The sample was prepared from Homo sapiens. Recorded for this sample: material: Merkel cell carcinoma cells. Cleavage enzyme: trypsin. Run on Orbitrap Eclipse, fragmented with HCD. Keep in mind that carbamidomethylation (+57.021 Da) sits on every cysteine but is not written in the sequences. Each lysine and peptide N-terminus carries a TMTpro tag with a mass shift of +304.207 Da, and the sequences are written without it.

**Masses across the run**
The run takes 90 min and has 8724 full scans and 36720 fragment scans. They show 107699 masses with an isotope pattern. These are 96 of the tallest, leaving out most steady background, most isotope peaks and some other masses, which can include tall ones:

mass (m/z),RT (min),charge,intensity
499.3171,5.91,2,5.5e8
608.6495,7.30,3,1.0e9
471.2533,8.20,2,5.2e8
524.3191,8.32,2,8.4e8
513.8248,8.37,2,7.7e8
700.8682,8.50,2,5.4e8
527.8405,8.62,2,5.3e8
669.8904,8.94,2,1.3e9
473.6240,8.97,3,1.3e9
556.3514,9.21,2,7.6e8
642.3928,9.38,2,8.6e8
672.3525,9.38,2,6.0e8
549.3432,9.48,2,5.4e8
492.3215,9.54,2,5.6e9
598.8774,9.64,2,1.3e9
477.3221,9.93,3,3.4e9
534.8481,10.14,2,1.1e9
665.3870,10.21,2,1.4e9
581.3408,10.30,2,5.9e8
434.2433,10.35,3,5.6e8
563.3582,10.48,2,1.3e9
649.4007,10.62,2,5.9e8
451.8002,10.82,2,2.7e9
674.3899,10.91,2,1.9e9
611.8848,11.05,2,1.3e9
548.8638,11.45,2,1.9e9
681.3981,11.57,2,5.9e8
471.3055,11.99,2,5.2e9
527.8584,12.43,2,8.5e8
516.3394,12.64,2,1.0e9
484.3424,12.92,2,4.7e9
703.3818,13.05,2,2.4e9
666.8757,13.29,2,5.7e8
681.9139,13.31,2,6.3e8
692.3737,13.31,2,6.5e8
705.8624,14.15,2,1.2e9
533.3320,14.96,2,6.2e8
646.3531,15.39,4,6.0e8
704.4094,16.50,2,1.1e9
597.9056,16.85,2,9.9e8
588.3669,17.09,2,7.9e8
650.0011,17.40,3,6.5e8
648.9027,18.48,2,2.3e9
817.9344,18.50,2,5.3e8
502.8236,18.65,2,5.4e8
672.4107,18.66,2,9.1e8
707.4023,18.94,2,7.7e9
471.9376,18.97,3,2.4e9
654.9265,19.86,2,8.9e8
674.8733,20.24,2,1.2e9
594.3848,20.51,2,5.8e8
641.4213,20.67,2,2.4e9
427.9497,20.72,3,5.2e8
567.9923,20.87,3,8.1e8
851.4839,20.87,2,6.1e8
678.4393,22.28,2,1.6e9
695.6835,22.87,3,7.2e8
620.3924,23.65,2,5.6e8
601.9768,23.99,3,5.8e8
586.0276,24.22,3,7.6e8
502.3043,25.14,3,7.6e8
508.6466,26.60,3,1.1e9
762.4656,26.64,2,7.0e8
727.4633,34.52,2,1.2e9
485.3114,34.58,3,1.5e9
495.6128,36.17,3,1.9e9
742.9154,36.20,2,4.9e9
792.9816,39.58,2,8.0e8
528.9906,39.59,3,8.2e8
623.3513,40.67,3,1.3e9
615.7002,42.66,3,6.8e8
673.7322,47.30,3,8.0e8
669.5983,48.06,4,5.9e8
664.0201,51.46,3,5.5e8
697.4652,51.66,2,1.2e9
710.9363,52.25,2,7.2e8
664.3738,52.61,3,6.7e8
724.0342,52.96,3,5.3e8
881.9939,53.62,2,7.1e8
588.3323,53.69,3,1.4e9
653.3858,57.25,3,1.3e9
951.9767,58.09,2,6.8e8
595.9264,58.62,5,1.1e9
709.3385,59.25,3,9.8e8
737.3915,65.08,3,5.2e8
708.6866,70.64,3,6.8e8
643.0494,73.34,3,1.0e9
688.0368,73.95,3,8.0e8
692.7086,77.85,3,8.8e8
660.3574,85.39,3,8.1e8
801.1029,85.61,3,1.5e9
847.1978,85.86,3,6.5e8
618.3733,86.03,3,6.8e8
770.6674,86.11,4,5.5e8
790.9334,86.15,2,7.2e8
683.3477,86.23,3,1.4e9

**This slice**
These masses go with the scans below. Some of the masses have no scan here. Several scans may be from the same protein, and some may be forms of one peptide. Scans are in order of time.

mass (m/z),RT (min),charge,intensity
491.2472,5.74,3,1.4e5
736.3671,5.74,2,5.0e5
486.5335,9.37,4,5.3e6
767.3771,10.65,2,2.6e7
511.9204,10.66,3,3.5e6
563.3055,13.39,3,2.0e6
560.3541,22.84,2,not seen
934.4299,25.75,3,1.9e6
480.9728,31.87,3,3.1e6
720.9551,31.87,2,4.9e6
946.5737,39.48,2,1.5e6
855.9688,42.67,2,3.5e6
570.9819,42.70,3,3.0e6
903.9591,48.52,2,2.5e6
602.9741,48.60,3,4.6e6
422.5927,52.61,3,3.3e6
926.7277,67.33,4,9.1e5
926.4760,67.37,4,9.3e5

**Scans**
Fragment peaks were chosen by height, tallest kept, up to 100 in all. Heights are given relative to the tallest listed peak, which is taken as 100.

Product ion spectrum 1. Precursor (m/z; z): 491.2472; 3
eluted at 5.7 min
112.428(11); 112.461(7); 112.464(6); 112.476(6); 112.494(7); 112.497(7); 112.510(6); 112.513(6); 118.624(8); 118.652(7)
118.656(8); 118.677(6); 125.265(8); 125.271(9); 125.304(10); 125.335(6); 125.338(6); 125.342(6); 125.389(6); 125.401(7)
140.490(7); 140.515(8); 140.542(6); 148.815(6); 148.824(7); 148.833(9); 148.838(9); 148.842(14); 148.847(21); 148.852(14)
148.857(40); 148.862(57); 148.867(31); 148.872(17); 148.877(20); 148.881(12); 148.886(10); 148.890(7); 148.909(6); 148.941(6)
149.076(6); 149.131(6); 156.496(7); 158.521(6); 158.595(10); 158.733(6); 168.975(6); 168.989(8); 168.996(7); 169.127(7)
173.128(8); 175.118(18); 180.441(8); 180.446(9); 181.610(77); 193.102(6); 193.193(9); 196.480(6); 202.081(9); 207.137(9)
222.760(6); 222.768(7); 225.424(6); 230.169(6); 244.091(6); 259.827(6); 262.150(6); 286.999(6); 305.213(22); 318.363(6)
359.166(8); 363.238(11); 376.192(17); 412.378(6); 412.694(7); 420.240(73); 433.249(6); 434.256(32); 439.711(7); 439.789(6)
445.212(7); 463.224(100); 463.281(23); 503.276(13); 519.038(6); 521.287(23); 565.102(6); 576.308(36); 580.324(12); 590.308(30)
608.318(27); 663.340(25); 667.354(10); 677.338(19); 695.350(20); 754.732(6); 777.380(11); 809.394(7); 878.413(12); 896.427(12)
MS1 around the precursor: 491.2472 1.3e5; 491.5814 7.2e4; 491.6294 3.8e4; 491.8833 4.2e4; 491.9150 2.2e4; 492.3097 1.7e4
Assigned peaks: y1 +R (175.12), y2 +S (262.15), y3 +N (376.19), y4 +S (463.22), y5 +L (576.31), y6 +S (663.34), y7 +N (777.38), b1 +E (434.26), b2 +S (521.29), b3 +S (608.32), b4 +S (695.35), b5 +N (809.39), b6 +S (896.43), y3-NH3 (359.17), y4-H2O (445.21), b2-H2O (503.28), b3-H2O (590.31), b4-H2O (677.34), b6-H2O (878.41), a3 (580.32), a4 (667.35), tag ion (305.21)
Sequences that fit:
  ESSSNSLSNSR: 0.99
From: Putative RNA-binding protein 15B (RBM15B, Q8NDT2)

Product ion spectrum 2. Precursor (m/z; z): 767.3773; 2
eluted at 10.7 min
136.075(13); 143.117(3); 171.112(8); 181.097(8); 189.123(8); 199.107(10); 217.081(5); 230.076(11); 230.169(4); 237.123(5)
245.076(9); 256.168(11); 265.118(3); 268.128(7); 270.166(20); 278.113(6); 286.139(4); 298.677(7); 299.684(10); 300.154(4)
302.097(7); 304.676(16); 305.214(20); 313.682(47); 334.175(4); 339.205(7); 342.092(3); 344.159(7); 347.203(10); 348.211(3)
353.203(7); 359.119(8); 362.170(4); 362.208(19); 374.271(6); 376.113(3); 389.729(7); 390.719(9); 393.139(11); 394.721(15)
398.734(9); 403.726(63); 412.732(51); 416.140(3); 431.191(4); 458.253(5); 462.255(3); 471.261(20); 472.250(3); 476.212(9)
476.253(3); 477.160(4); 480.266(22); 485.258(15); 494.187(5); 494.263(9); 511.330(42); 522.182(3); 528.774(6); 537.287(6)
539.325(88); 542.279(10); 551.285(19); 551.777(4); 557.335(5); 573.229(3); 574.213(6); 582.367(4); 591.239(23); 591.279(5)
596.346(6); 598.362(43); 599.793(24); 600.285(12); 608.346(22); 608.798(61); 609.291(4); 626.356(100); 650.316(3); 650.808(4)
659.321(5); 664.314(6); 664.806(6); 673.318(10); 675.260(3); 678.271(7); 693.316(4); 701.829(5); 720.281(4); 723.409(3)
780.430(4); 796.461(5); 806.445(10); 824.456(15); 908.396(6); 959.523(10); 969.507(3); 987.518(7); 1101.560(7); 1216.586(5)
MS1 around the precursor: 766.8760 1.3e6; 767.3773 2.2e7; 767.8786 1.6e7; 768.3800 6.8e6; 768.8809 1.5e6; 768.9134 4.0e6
Assigned peaks: y2 +GL (189.12), y8 (908.40), b2 +PH (539.33), b3 +S (626.36), b4 +P (723.41), b5 +T (824.46), b5(2+) (412.73), b6 +Y (987.52), b6(2+) (494.26), b7 +N (1101.56), b7(2+) (551.29), b8 +D (1216.59), b8(2+) (608.80), b9(2+) +E (673.32), b10(2+) +G (701.83), y2-H2O (171.11), y3-H2O (300.15), b3-H2O (608.35), b5-H2O (806.45), b5-H2O(2+) (403.73), b6-H2O (969.51), b6-H2O(2+) (485.26), b7-H2O(2+) (542.28), b8-H2O(2+) (599.79), b8-NH3(2+) (600.29), b9-H2O(2+) (664.31), b9-NH3(2+) (664.81), b10-NH3(2+) (693.32), a1 (374.27), a2 (511.33), a3 (598.36), a5 (796.46), a6 (959.52), internal PT-H2O (181.10), internal PT (199.11), internal DE-CO (217.08), internal ND (230.08), internal TY-CO (237.12), internal DE (245.08), internal TY (265.12), internal SPT-H2O (268.13), internal YN (278.11), internal SPT (286.14), internal DEG (302.10), internal PTY-H2O (344.16), internal NDE (359.12), internal PTY (362.17), internal YND (393.14), internal NDEG (416.14), internal PTYN (476.21), internal TYND (494.19), internal YNDE (522.18), internal PTYND (591.24), internal PTYNDE (720.28), imm(Y) (136.08), tag ion (305.21)
Sequences that fit:
  PHSPTYNDEGL: 0.99
From: Ubiquinol-cytochrome c reductase complex assembly factor 1 (UQCC1, Q9NVA1)

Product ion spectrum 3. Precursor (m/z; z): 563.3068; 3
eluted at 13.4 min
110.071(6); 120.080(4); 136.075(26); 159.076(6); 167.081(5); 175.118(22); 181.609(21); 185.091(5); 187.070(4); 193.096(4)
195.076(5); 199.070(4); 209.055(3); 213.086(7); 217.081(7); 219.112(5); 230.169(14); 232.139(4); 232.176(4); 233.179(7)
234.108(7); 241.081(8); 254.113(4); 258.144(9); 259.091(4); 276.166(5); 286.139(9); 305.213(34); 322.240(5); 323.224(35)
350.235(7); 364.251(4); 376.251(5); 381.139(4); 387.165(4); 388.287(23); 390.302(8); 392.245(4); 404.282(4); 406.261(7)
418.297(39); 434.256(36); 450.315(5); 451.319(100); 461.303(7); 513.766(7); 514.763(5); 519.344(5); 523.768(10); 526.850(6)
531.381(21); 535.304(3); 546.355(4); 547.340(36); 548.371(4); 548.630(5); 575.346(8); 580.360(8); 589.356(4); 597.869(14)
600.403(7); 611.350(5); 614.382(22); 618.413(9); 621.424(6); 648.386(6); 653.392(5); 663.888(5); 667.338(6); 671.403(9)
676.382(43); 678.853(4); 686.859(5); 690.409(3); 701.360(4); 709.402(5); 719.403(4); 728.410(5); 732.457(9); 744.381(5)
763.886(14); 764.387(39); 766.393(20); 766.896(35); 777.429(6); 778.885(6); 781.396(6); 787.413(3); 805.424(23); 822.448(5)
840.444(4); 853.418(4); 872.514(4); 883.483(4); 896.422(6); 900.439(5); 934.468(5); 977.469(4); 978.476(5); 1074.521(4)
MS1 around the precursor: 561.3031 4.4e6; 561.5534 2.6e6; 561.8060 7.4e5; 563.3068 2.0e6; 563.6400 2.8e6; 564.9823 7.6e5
Assigned peaks: y1 +K (451.32), y2 +Y (614.38), y3 +G (671.40), y5 +ET[Dehydrated] (883.48), b1 +E (434.26), b2 +L (547.34), b3 +E (676.38), b4 +E (805.42), b5 +E (934.47), b7 +T[Dehydrated]G (1074.52), y3-H2O (653.39), b4-H2O (787.41), a1 (406.26), a2 (519.34), a3 (648.39), a4 (777.43), imm(Y) (136.08), tag ion (305.21)
Sequences that fit:
  ELEEET[Dehydrated]GYK: 0.85
From: ADP-sugar pyrophosphatase (NUDT5, Q9UKK9)

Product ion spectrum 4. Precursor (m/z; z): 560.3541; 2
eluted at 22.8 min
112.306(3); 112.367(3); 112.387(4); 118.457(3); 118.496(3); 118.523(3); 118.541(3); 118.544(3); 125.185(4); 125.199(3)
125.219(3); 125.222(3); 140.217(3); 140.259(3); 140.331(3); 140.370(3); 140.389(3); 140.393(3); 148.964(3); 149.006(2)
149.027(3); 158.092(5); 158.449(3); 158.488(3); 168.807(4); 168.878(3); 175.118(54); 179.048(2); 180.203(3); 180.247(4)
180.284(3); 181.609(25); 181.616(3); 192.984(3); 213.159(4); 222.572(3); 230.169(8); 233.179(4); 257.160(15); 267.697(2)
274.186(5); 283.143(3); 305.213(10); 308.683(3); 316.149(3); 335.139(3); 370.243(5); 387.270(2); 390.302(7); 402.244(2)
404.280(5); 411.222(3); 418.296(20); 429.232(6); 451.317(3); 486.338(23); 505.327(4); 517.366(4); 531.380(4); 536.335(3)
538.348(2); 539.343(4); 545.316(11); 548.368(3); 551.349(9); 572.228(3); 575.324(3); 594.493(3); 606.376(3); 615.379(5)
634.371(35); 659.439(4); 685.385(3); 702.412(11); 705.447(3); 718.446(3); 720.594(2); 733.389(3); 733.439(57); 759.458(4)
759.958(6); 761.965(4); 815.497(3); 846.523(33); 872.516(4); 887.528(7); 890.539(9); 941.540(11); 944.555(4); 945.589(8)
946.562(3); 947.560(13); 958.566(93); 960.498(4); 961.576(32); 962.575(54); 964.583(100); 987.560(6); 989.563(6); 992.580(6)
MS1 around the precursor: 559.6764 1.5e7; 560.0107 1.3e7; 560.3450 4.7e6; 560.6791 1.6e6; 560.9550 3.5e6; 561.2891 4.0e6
Assigned peaks: y1 +R (175.12), y2 +V (274.19), y3 +I (387.27), y4 +V (486.34), y5 +E (615.38), y6 +S (702.41), b1 +I (418.30), b2 +S (505.33), b3 +E (634.37), b4 +V (733.44), b5 +I (846.52), b6 +V (945.59), y1-NH3 (158.09), y2-NH3 (257.16), y3-NH3 (370.24), y6-NH3 (685.39), a1 (390.30), a3 (606.38), a4 (705.45), precursor-H2O(2+) (551.35), internal SEV (316.15), internal SEVI (429.23), tag ion (305.21)
Sequences that fit:
  ISEVIVR: 0.99
From: tRNA (adenine(58)-N(1))-methyltransferase, mitochondrial (TRMT61B, Q9BVS5)

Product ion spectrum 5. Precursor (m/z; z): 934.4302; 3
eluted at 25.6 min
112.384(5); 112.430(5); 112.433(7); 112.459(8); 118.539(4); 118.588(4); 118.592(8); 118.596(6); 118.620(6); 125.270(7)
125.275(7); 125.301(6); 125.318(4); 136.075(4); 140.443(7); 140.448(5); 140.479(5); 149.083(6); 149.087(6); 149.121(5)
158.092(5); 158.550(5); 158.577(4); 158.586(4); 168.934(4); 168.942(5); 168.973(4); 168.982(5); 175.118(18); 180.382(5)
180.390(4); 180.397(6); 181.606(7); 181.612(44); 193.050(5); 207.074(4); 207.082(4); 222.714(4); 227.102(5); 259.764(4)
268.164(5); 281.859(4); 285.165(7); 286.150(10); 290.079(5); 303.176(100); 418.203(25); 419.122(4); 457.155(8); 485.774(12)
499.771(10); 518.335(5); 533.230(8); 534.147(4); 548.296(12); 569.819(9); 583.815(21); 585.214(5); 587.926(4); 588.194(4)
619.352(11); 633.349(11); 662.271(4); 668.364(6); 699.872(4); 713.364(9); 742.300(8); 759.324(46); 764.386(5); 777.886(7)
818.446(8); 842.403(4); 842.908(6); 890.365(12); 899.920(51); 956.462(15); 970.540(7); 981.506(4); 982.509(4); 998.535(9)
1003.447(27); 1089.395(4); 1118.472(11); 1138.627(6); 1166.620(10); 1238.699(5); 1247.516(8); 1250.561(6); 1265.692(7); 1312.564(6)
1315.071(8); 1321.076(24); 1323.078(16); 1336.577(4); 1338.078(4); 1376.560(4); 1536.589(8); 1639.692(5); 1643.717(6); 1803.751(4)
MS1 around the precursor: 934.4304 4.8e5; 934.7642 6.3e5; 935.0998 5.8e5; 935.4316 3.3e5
Assigned peaks: y1 +R (175.12), y2 +Q (303.18), y3 +D (418.20), y4 +D (533.23), y5 +E (662.27), y6 +P (759.32), y7 +M (890.37), y8 +L (1003.45), y9 +D (1118.47), y10 +E (1247.52), y11 +E (1376.56), y12 +C (1536.59), y15 +PAV (1803.75), b2 +GR (518.34), b6 (998.54), b6(2+) (499.77), b7(2+) +P (548.30), b8 +A (1166.62), b8(2+) (583.82), b9 +V (1265.69), b9(2+) (633.35), b10(2+) +C (713.36), b11(2+) +E (777.89), b12(2+) +E (842.40), b13(2+) +D (899.92), b14(2+) +L (956.46), y1-NH3 (158.09), y2-H2O (285.17), y2-NH3 (286.15), y6-NH3 (742.30), b5-NH3 (818.45), b6-NH3 (981.51), a6 (970.54), a8 (1138.63), internal PE (227.10), internal PAV (268.16), internal CE (290.08), internal CEE (419.12), internal PEDD (457.16), internal CEED (534.15), internal PEDDQ (585.21), imm(Y) (136.08), b12(2+) M+1 (842.91), b6-NH3 M+1 (982.51)
Sequences that fit:
  GRPYGYPAVCEEDLMPEDDQR: 0.99
From: Putative RNA-binding protein 15B (RBM15B, Q8NDT2)

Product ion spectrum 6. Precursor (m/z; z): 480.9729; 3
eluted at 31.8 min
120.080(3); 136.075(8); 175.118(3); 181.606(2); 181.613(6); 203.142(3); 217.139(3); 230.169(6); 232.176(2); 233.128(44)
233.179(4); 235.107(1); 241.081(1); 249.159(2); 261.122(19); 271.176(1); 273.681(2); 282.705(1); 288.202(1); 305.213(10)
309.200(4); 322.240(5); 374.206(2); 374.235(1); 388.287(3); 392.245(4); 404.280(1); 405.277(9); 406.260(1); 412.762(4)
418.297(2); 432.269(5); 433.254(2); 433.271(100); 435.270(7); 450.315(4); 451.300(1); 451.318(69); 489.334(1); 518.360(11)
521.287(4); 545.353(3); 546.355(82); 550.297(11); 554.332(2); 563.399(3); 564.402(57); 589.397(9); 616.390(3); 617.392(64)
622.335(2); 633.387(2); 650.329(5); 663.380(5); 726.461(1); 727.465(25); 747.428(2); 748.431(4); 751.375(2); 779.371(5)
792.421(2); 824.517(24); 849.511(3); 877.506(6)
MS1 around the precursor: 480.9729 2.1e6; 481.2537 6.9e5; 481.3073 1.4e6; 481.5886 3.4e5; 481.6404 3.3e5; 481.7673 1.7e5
Assigned peaks: y1 +K (451.32), y2 +L (564.40), y2(2+) (282.71), y3 +Y (727.47), y4 +P (824.52), y4(2+) (412.76), b1 +Q (433.27), b2 +L (546.36), b3 +A (617.39), b5 +PY (877.51), a1 (405.28), a2 (518.36), a3 (589.40), a5 (849.51), internal PY-CO (233.13), internal PY (261.12), internal PYL (374.21), imm(Y) (136.08), tag ion (305.21)
Sequences that fit:
  QLAPYLK: 0.99
From: E3 ubiquitin-protein ligase listerin (LTN1, O94822)

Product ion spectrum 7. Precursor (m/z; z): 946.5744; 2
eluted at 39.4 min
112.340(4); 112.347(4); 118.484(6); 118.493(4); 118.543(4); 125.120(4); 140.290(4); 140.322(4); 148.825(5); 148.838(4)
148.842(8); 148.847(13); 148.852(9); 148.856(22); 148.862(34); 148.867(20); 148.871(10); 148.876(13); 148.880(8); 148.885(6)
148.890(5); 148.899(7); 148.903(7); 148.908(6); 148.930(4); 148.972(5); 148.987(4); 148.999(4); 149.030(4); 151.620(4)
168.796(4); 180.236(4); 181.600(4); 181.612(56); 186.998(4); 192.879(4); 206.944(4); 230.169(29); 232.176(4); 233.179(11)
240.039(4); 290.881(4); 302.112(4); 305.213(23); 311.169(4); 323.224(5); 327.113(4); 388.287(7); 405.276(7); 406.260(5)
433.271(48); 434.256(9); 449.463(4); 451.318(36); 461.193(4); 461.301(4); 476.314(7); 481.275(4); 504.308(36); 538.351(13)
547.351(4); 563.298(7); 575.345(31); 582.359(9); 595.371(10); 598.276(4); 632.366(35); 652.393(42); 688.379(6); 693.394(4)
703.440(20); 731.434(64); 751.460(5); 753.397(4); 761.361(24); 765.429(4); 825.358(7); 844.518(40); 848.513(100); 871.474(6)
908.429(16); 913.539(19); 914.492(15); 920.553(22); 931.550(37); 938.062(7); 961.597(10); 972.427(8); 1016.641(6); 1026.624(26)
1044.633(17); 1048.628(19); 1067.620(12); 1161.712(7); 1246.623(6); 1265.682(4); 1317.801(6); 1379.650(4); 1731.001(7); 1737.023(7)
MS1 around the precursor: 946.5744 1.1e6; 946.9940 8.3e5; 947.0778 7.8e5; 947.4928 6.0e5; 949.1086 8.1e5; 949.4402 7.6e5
Assigned peaks: y1 +K (451.32), y2 +S (538.35), y3 +G (595.37), y4 +G (652.39), y5 +V (751.46), y6 +P (848.51), y7 +L (961.60), y8 +S (1048.63), y9 +I (1161.71), y11 +GV (1317.80), b1 +Q (433.27), b2 +A (504.31), b3 +A (575.35), b4 +G (632.37), b5 +V (731.43), b6 +I (844.52), b7 +S (931.55), b8 +L (1044.63), b7-H2O (913.54), b8-H2O (1026.62), a1 (405.28), a2 (476.31), a3 (547.35), a5 (703.44), a8 (1016.64), precursor-NH3(2+) (938.06), internal PVGG (311.17), tag ion (305.21)
Sequences that fit:
  QAAGVISLPVGGSK: 0.99
From: Putative RNA-binding protein 15B (RBM15B, Q8NDT2)

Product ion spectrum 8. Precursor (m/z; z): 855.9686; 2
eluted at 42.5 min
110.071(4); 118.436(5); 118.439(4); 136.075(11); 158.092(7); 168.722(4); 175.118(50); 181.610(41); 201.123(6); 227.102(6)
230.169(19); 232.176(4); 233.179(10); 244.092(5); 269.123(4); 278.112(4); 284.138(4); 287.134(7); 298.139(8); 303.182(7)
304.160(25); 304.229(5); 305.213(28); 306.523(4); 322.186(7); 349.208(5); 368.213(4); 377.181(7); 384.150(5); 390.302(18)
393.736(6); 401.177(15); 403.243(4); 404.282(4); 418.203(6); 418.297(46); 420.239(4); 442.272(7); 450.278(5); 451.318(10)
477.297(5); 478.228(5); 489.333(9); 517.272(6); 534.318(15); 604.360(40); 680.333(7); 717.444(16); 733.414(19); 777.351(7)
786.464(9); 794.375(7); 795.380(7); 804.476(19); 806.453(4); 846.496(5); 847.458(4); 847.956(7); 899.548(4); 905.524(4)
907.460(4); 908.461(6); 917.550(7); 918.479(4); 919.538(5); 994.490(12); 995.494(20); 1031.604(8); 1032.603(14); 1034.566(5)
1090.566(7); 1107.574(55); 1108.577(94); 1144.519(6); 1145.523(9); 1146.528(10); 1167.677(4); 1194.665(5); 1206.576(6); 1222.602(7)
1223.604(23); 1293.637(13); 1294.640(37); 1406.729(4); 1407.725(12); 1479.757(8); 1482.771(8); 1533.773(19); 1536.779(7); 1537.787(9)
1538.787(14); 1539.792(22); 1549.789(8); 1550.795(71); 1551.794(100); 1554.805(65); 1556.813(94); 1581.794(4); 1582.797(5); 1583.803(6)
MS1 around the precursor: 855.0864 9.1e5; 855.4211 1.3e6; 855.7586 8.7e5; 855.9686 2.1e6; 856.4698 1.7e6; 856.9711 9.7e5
Assigned peaks: y1 +R (175.12), y2 +E (304.16), y3 +N (418.20), y4 +V (517.27), y5 +Y (680.33), y6 +N (794.38), y7 +I (907.46), y8 +S (994.49), y9 +I (1107.57), y10 +D (1222.60), y11 +A (1293.64), b1 +L (418.30), b2 +A (489.33), b3 +D (604.36), b4 +I (717.44), b5 +S (804.48), b6 +I (917.55), b7 +N (1031.60), b8 +Y (1194.67), y1-NH3 (158.09), y2-NH3 (287.13), y3-NH3 (401.18), y6-NH3 (777.35), b5-H2O (786.46), b6-H2O (899.55), a1 (390.30), precursor-NH3(2+) (847.46), internal NYV (377.18), internal SINY (478.23), imm(Y) (136.08), tag ion (305.21), y6 M+1 (795.38), precursor-NH3(2+) M+1 (847.96)
Sequences that fit:
  LADISINYVNER: 0.99
From: E3 ubiquitin-protein ligase listerin (LTN1, O94822)
Likely co-fragmented peptide: TAGAQLASGTDAAPEAWLEDER (3+), giving b2 (477.30), b3 (534.32), b5 (733.41), b6 (846.50), y9 (1144.52)

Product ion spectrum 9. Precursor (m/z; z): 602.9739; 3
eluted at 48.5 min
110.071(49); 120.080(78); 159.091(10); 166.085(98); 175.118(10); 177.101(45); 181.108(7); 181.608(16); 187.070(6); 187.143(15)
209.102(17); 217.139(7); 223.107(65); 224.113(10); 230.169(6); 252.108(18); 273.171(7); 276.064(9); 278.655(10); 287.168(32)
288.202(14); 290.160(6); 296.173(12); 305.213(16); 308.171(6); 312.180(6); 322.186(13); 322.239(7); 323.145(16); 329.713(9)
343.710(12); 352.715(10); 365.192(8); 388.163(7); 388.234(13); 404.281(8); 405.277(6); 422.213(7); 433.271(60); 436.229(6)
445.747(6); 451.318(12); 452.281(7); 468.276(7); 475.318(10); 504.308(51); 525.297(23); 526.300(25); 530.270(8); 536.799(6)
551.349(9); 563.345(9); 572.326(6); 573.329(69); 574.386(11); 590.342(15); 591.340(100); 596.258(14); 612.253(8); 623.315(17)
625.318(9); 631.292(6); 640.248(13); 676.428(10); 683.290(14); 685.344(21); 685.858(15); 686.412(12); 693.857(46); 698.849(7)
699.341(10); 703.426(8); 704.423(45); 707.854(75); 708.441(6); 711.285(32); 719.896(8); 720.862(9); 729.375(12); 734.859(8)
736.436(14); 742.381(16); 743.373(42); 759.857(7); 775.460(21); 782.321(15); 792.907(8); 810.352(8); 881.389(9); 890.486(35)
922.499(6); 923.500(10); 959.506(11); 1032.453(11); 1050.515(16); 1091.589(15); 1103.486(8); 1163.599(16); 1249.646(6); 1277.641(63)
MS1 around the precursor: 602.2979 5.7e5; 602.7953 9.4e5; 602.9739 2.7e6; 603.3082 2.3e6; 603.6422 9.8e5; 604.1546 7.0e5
Assigned peaks: y1 +F (166.09), y2 +G (223.11), y5 +HAV (530.27), y9 (1032.45), y10 +A (1103.49), b1 +Q (433.27), b2 +A (504.31), b3 +S (591.34), b4 +L (704.42), b5 +A (775.46), b6 +D (890.49), b7 +C (1050.52), b8 +L (1163.60), b9 +N (1277.64), b10(2+) +H (707.85), b11(2+) +A (743.37), b12(2+) +V (792.91), b3-H2O (573.33), b4-H2O (686.41), b10-H2O(2+) (698.85), b10-NH3(2+) (699.34), b11-NH3(2+) (734.86), a1 (405.28), a3 (563.35), a4 (676.43), a9 (1249.65), internal HA-CO (181.11), internal AD (187.07), internal HA (209.10), internal NH-CO (224.11), internal NH (252.11), internal DC (276.06), internal HAV (308.17), internal NHA (323.15), internal LNH (365.19), internal CLN (388.16), internal NHAV (422.21), internal LNHA (436.23), imm(H) (110.07), imm(F) (120.08), tag ion (305.21)
Sequences that fit:
  QASLADCLNHAVGF: 0.99
From: Exportin-T (XPOT, O43592)

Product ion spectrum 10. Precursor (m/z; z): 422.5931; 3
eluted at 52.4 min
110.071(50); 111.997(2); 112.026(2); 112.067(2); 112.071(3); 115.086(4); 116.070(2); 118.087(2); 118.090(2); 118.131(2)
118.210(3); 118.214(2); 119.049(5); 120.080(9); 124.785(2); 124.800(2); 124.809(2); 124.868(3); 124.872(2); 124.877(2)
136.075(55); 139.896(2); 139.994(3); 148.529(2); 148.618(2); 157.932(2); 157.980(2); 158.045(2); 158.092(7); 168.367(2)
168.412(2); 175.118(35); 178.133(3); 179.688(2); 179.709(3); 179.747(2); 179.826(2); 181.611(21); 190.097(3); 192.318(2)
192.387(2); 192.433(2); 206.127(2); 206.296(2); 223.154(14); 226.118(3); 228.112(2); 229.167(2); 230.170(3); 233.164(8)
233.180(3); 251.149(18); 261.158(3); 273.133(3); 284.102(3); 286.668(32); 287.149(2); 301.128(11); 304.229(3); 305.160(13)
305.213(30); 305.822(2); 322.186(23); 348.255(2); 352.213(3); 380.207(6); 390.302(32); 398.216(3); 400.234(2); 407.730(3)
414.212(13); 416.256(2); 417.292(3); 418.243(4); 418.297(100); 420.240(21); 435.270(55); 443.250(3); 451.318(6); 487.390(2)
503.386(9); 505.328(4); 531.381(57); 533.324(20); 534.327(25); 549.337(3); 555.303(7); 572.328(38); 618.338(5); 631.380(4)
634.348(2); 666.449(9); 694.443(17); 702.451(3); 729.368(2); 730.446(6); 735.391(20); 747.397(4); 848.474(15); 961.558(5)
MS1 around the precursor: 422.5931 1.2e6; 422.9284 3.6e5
Assigned peaks: y1 +R (175.12), y2 +F (322.19), y3 +L (435.27), y4 +H (572.33), y4(2+) (286.67), y5 +Y (735.39), y6 +L (848.47), b1 +L (418.30), b2 +L (531.38), b3 +Y (694.44), b4(2+) +H (416.26), y1-NH3 (158.09), y2-NH3 (305.16), y3-NH3 (418.24), y4-NH3 (555.30), a1 (390.30), a2 (503.39), a3 (666.45), internal HL-CO (223.15), internal LF-CO (233.16), internal HL (251.15), internal LF (261.16), internal YH-CO (273.13), internal YH (301.13), internal HLF (398.22), internal LYH (414.21), imm(H) (110.07), imm(F) (120.08), imm(Y) (136.08), tag ion (305.21)
Sequences that fit:
  LLYHLFR: 0.99
From: E3 ubiquitin-protein ligase listerin (LTN1, O94822)

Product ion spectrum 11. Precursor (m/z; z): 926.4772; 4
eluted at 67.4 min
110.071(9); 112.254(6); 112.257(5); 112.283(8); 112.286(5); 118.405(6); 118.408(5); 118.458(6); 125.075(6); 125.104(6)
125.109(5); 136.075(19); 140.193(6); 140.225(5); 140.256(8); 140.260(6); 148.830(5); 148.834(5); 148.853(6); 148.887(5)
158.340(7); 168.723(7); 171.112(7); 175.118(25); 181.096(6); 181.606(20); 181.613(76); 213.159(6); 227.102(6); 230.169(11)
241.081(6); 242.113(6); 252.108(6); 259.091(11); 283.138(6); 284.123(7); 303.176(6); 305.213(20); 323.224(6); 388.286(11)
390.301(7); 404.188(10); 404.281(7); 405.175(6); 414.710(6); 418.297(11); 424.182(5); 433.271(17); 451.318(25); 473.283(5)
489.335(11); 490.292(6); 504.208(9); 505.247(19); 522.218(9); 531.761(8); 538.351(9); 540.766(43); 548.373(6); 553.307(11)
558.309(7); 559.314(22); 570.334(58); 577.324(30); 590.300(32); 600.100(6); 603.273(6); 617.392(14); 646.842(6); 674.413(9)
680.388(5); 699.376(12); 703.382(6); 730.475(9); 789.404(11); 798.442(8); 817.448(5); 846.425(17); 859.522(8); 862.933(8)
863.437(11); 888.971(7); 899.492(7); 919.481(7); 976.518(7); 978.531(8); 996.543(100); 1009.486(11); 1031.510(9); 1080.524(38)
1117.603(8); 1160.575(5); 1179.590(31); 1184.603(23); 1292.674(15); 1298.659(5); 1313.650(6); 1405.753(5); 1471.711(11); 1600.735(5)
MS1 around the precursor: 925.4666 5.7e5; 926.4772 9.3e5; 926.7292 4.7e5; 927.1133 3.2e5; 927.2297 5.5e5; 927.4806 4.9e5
Assigned peaks: y1 +R (175.12), y2 +Q (303.18), y4 +GL (473.28), y5 +P (570.33), y6 +E (699.38), y7 +V (798.44), y8 +T (899.49), y9 +P (996.54), y11 +GM (1184.60), y12 +E (1313.65), y14 +GT (1471.71), b1 +Q (433.27), b2 +G (490.29), b3 +S (577.32), b5 +PN[Deamidated] (789.40), b6 +G (846.43), b7 +Y (1009.49), b8 +A (1080.52), b9 +V (1179.59), b10 +L (1292.67), b11 +L (1405.75), y5-NH3 (553.31), y9-H2O (978.53), b3-H2O (559.31), internal AV (171.11), internal VL (213.16), internal EP (227.10), internal GSP (242.11), internal EPG (284.12), internal PN[Deamidated]GYA (504.21), internal PN[Deamidated]GYAV (603.27), imm(Y) (136.08), tag ion (305.21)
Sequences that fit:
  QGSPN[Deamidated]GYAVLLATQATPSGLGTEGMPTVEPGLQR: 0.98
From: Putative RNA-binding protein 15B (RBM15B, Q8NDT2)

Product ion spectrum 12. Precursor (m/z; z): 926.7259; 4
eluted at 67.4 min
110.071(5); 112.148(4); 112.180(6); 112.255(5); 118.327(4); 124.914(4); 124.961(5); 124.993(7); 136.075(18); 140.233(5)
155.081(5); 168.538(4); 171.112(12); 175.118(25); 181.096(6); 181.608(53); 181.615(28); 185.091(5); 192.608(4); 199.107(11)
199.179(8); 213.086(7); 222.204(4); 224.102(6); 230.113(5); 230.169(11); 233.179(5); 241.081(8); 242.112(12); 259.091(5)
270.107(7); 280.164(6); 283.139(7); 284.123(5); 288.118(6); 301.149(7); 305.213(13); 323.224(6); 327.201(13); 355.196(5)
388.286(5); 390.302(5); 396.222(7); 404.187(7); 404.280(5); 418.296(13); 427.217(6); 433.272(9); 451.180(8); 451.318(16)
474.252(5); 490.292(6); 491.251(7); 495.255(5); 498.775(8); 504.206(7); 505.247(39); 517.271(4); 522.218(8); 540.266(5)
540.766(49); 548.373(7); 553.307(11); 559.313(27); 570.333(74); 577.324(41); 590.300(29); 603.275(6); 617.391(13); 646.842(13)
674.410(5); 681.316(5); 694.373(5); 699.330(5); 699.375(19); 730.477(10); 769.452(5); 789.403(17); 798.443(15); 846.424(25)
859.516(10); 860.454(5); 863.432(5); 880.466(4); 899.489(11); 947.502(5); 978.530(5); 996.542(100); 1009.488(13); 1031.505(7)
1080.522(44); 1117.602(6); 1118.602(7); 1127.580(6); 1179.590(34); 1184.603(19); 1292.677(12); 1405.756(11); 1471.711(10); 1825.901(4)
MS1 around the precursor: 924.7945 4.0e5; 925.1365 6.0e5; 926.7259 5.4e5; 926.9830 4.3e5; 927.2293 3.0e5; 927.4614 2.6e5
Assigned peaks: y1 +R (175.12), y5 (570.33), y6 +E (699.38), y7 +V (798.44), y8 +T (899.49), y9 +P (996.54), y9(2+) (498.78), y10 +M (1127.58), y11 +G (1184.60), y14 +GTE (1471.71), y18 (1825.90), b1 +Q (433.27), b2 +G (490.29), b3 +S (577.32), b5 +PN[Deamidated] (789.40), b6 +G (846.42), b7 +Y (1009.49), b8 +A (1080.52), b9 +V (1179.59), b10 +L (1292.68), b11 +L (1405.76), y5-NH3 (553.31), y9-H2O (978.53), y13-NH3(2+) (699.33), b3-H2O (559.31), internal PG (155.08), internal AV (171.11), internal TP-H2O (181.10), internal SP (185.09), internal TP (199.11), internal PN[Deamidated] (213.09), internal GSP-H2O (224.10), internal TQ (230.11), internal GSP (242.11), internal PN[Deamidated]G (270.11), internal ATQ-H2O (283.14), internal EPG (284.12), internal GTE (288.12), internal ATQ (301.15), internal PSGL (355.20), internal PGLQ (396.22), internal PTVE (427.22), internal PN[Deamidated]GYA (504.21), internal PN[Deamidated]GYAV (603.28), imm(Y) (136.08), tag ion (305.21)
Sequences that fit:
  QGSPN[Deamidated]GYAVLLATQATPSGLGTEGMPTVEPGLQR with an M+1 precursor: 0.90
From: Putative RNA-binding protein 15B (RBM15B, Q8NDT2)

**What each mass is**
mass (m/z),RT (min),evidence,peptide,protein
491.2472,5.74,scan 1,ESSSNSLSNSR,RBM15B
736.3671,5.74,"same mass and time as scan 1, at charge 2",ESSSNSLSNSR,RBM15B
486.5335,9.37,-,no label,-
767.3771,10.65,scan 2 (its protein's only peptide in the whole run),PHSPTYNDEGL,UQCC1 (rests on one peptide)
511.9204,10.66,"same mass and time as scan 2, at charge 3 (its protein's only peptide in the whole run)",PHSPTYNDEGL,UQCC1 (rests on one peptide)
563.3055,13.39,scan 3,ELEEET[Dehydrated]GYK,NUDT5
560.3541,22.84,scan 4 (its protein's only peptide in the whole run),ISEVIVR,TRMT61B (rests on one peptide)
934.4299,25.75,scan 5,GRPYGYPAVCEEDLMPEDDQR,RBM15B
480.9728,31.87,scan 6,QLAPYLK,LTN1
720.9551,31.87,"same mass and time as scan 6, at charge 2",QLAPYLK,LTN1
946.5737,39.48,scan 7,QAAGVISLPVGGSK,RBM15B
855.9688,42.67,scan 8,LADISINYVNER,LTN1
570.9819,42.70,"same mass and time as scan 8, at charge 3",LADISINYVNER,LTN1
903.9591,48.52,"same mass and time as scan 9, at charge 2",QASLADCLNHAVGF,XPOT
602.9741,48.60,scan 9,QASLADCLNHAVGF,XPOT
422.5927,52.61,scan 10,LLYHLFR,LTN1
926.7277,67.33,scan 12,QGSPN[Deamidated]GYAVLLATQATPSGLGTEGMPTVEPGLQR with an M+1 precursor,RBM15B
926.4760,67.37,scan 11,QGSPN[Deamidated]GYAVLLATQATPSGLGTEGMPTVEPGLQR,RBM15B

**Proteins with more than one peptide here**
- Scans 1, 5, 7, 11 and 12: 4 peptides of Putative RNA-binding protein 15B (RBM15B, Q8NDT2). These scans cover residues 314-334, 647-657, 785-818 and 832-845 of its 890 residues.
- Scans 6, 8 and 10: 3 peptides of E3 ubiquitin-protein ligase listerin (LTN1, O94822). These scans cover residues 139-145, 597-608 and 1512-1518 of its 1766 residues.